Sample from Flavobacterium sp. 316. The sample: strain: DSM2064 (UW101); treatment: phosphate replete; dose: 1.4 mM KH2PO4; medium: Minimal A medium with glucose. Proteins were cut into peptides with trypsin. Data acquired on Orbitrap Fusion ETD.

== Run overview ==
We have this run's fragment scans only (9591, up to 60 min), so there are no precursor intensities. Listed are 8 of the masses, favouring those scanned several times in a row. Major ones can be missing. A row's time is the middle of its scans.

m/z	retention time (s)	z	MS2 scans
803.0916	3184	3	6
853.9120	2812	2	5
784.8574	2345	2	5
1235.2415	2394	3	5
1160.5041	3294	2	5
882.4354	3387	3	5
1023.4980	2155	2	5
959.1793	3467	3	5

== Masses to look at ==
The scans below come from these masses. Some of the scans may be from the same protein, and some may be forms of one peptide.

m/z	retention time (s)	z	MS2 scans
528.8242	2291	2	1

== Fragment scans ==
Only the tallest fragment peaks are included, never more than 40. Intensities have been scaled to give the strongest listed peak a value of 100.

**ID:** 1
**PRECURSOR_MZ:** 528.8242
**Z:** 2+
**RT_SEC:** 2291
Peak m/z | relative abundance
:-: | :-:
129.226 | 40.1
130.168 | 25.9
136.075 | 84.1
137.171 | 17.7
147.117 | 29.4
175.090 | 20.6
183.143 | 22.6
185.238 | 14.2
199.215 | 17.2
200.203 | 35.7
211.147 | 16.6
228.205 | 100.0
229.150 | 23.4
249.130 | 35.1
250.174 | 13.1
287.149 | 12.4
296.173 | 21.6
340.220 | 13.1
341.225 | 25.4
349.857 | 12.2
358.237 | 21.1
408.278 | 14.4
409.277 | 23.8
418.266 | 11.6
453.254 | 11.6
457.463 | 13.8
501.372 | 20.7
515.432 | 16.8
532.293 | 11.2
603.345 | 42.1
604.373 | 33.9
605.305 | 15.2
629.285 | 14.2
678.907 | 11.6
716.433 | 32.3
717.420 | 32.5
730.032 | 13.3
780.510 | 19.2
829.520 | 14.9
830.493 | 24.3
Leading candidate: INIIANTAVK
Posterior probability: 0.99
Peak assignments:
ion	m/z
y1	147.117
y2-17	229.150
b3	341.225
y4	418.266
y5	532.293
y6	603.345
y7	716.433
y8	829.520

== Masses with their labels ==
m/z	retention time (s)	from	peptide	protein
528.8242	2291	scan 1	INIIANTAVK	Por secretion system C-terminal sorting domain-containing protein (A0A444VSI7)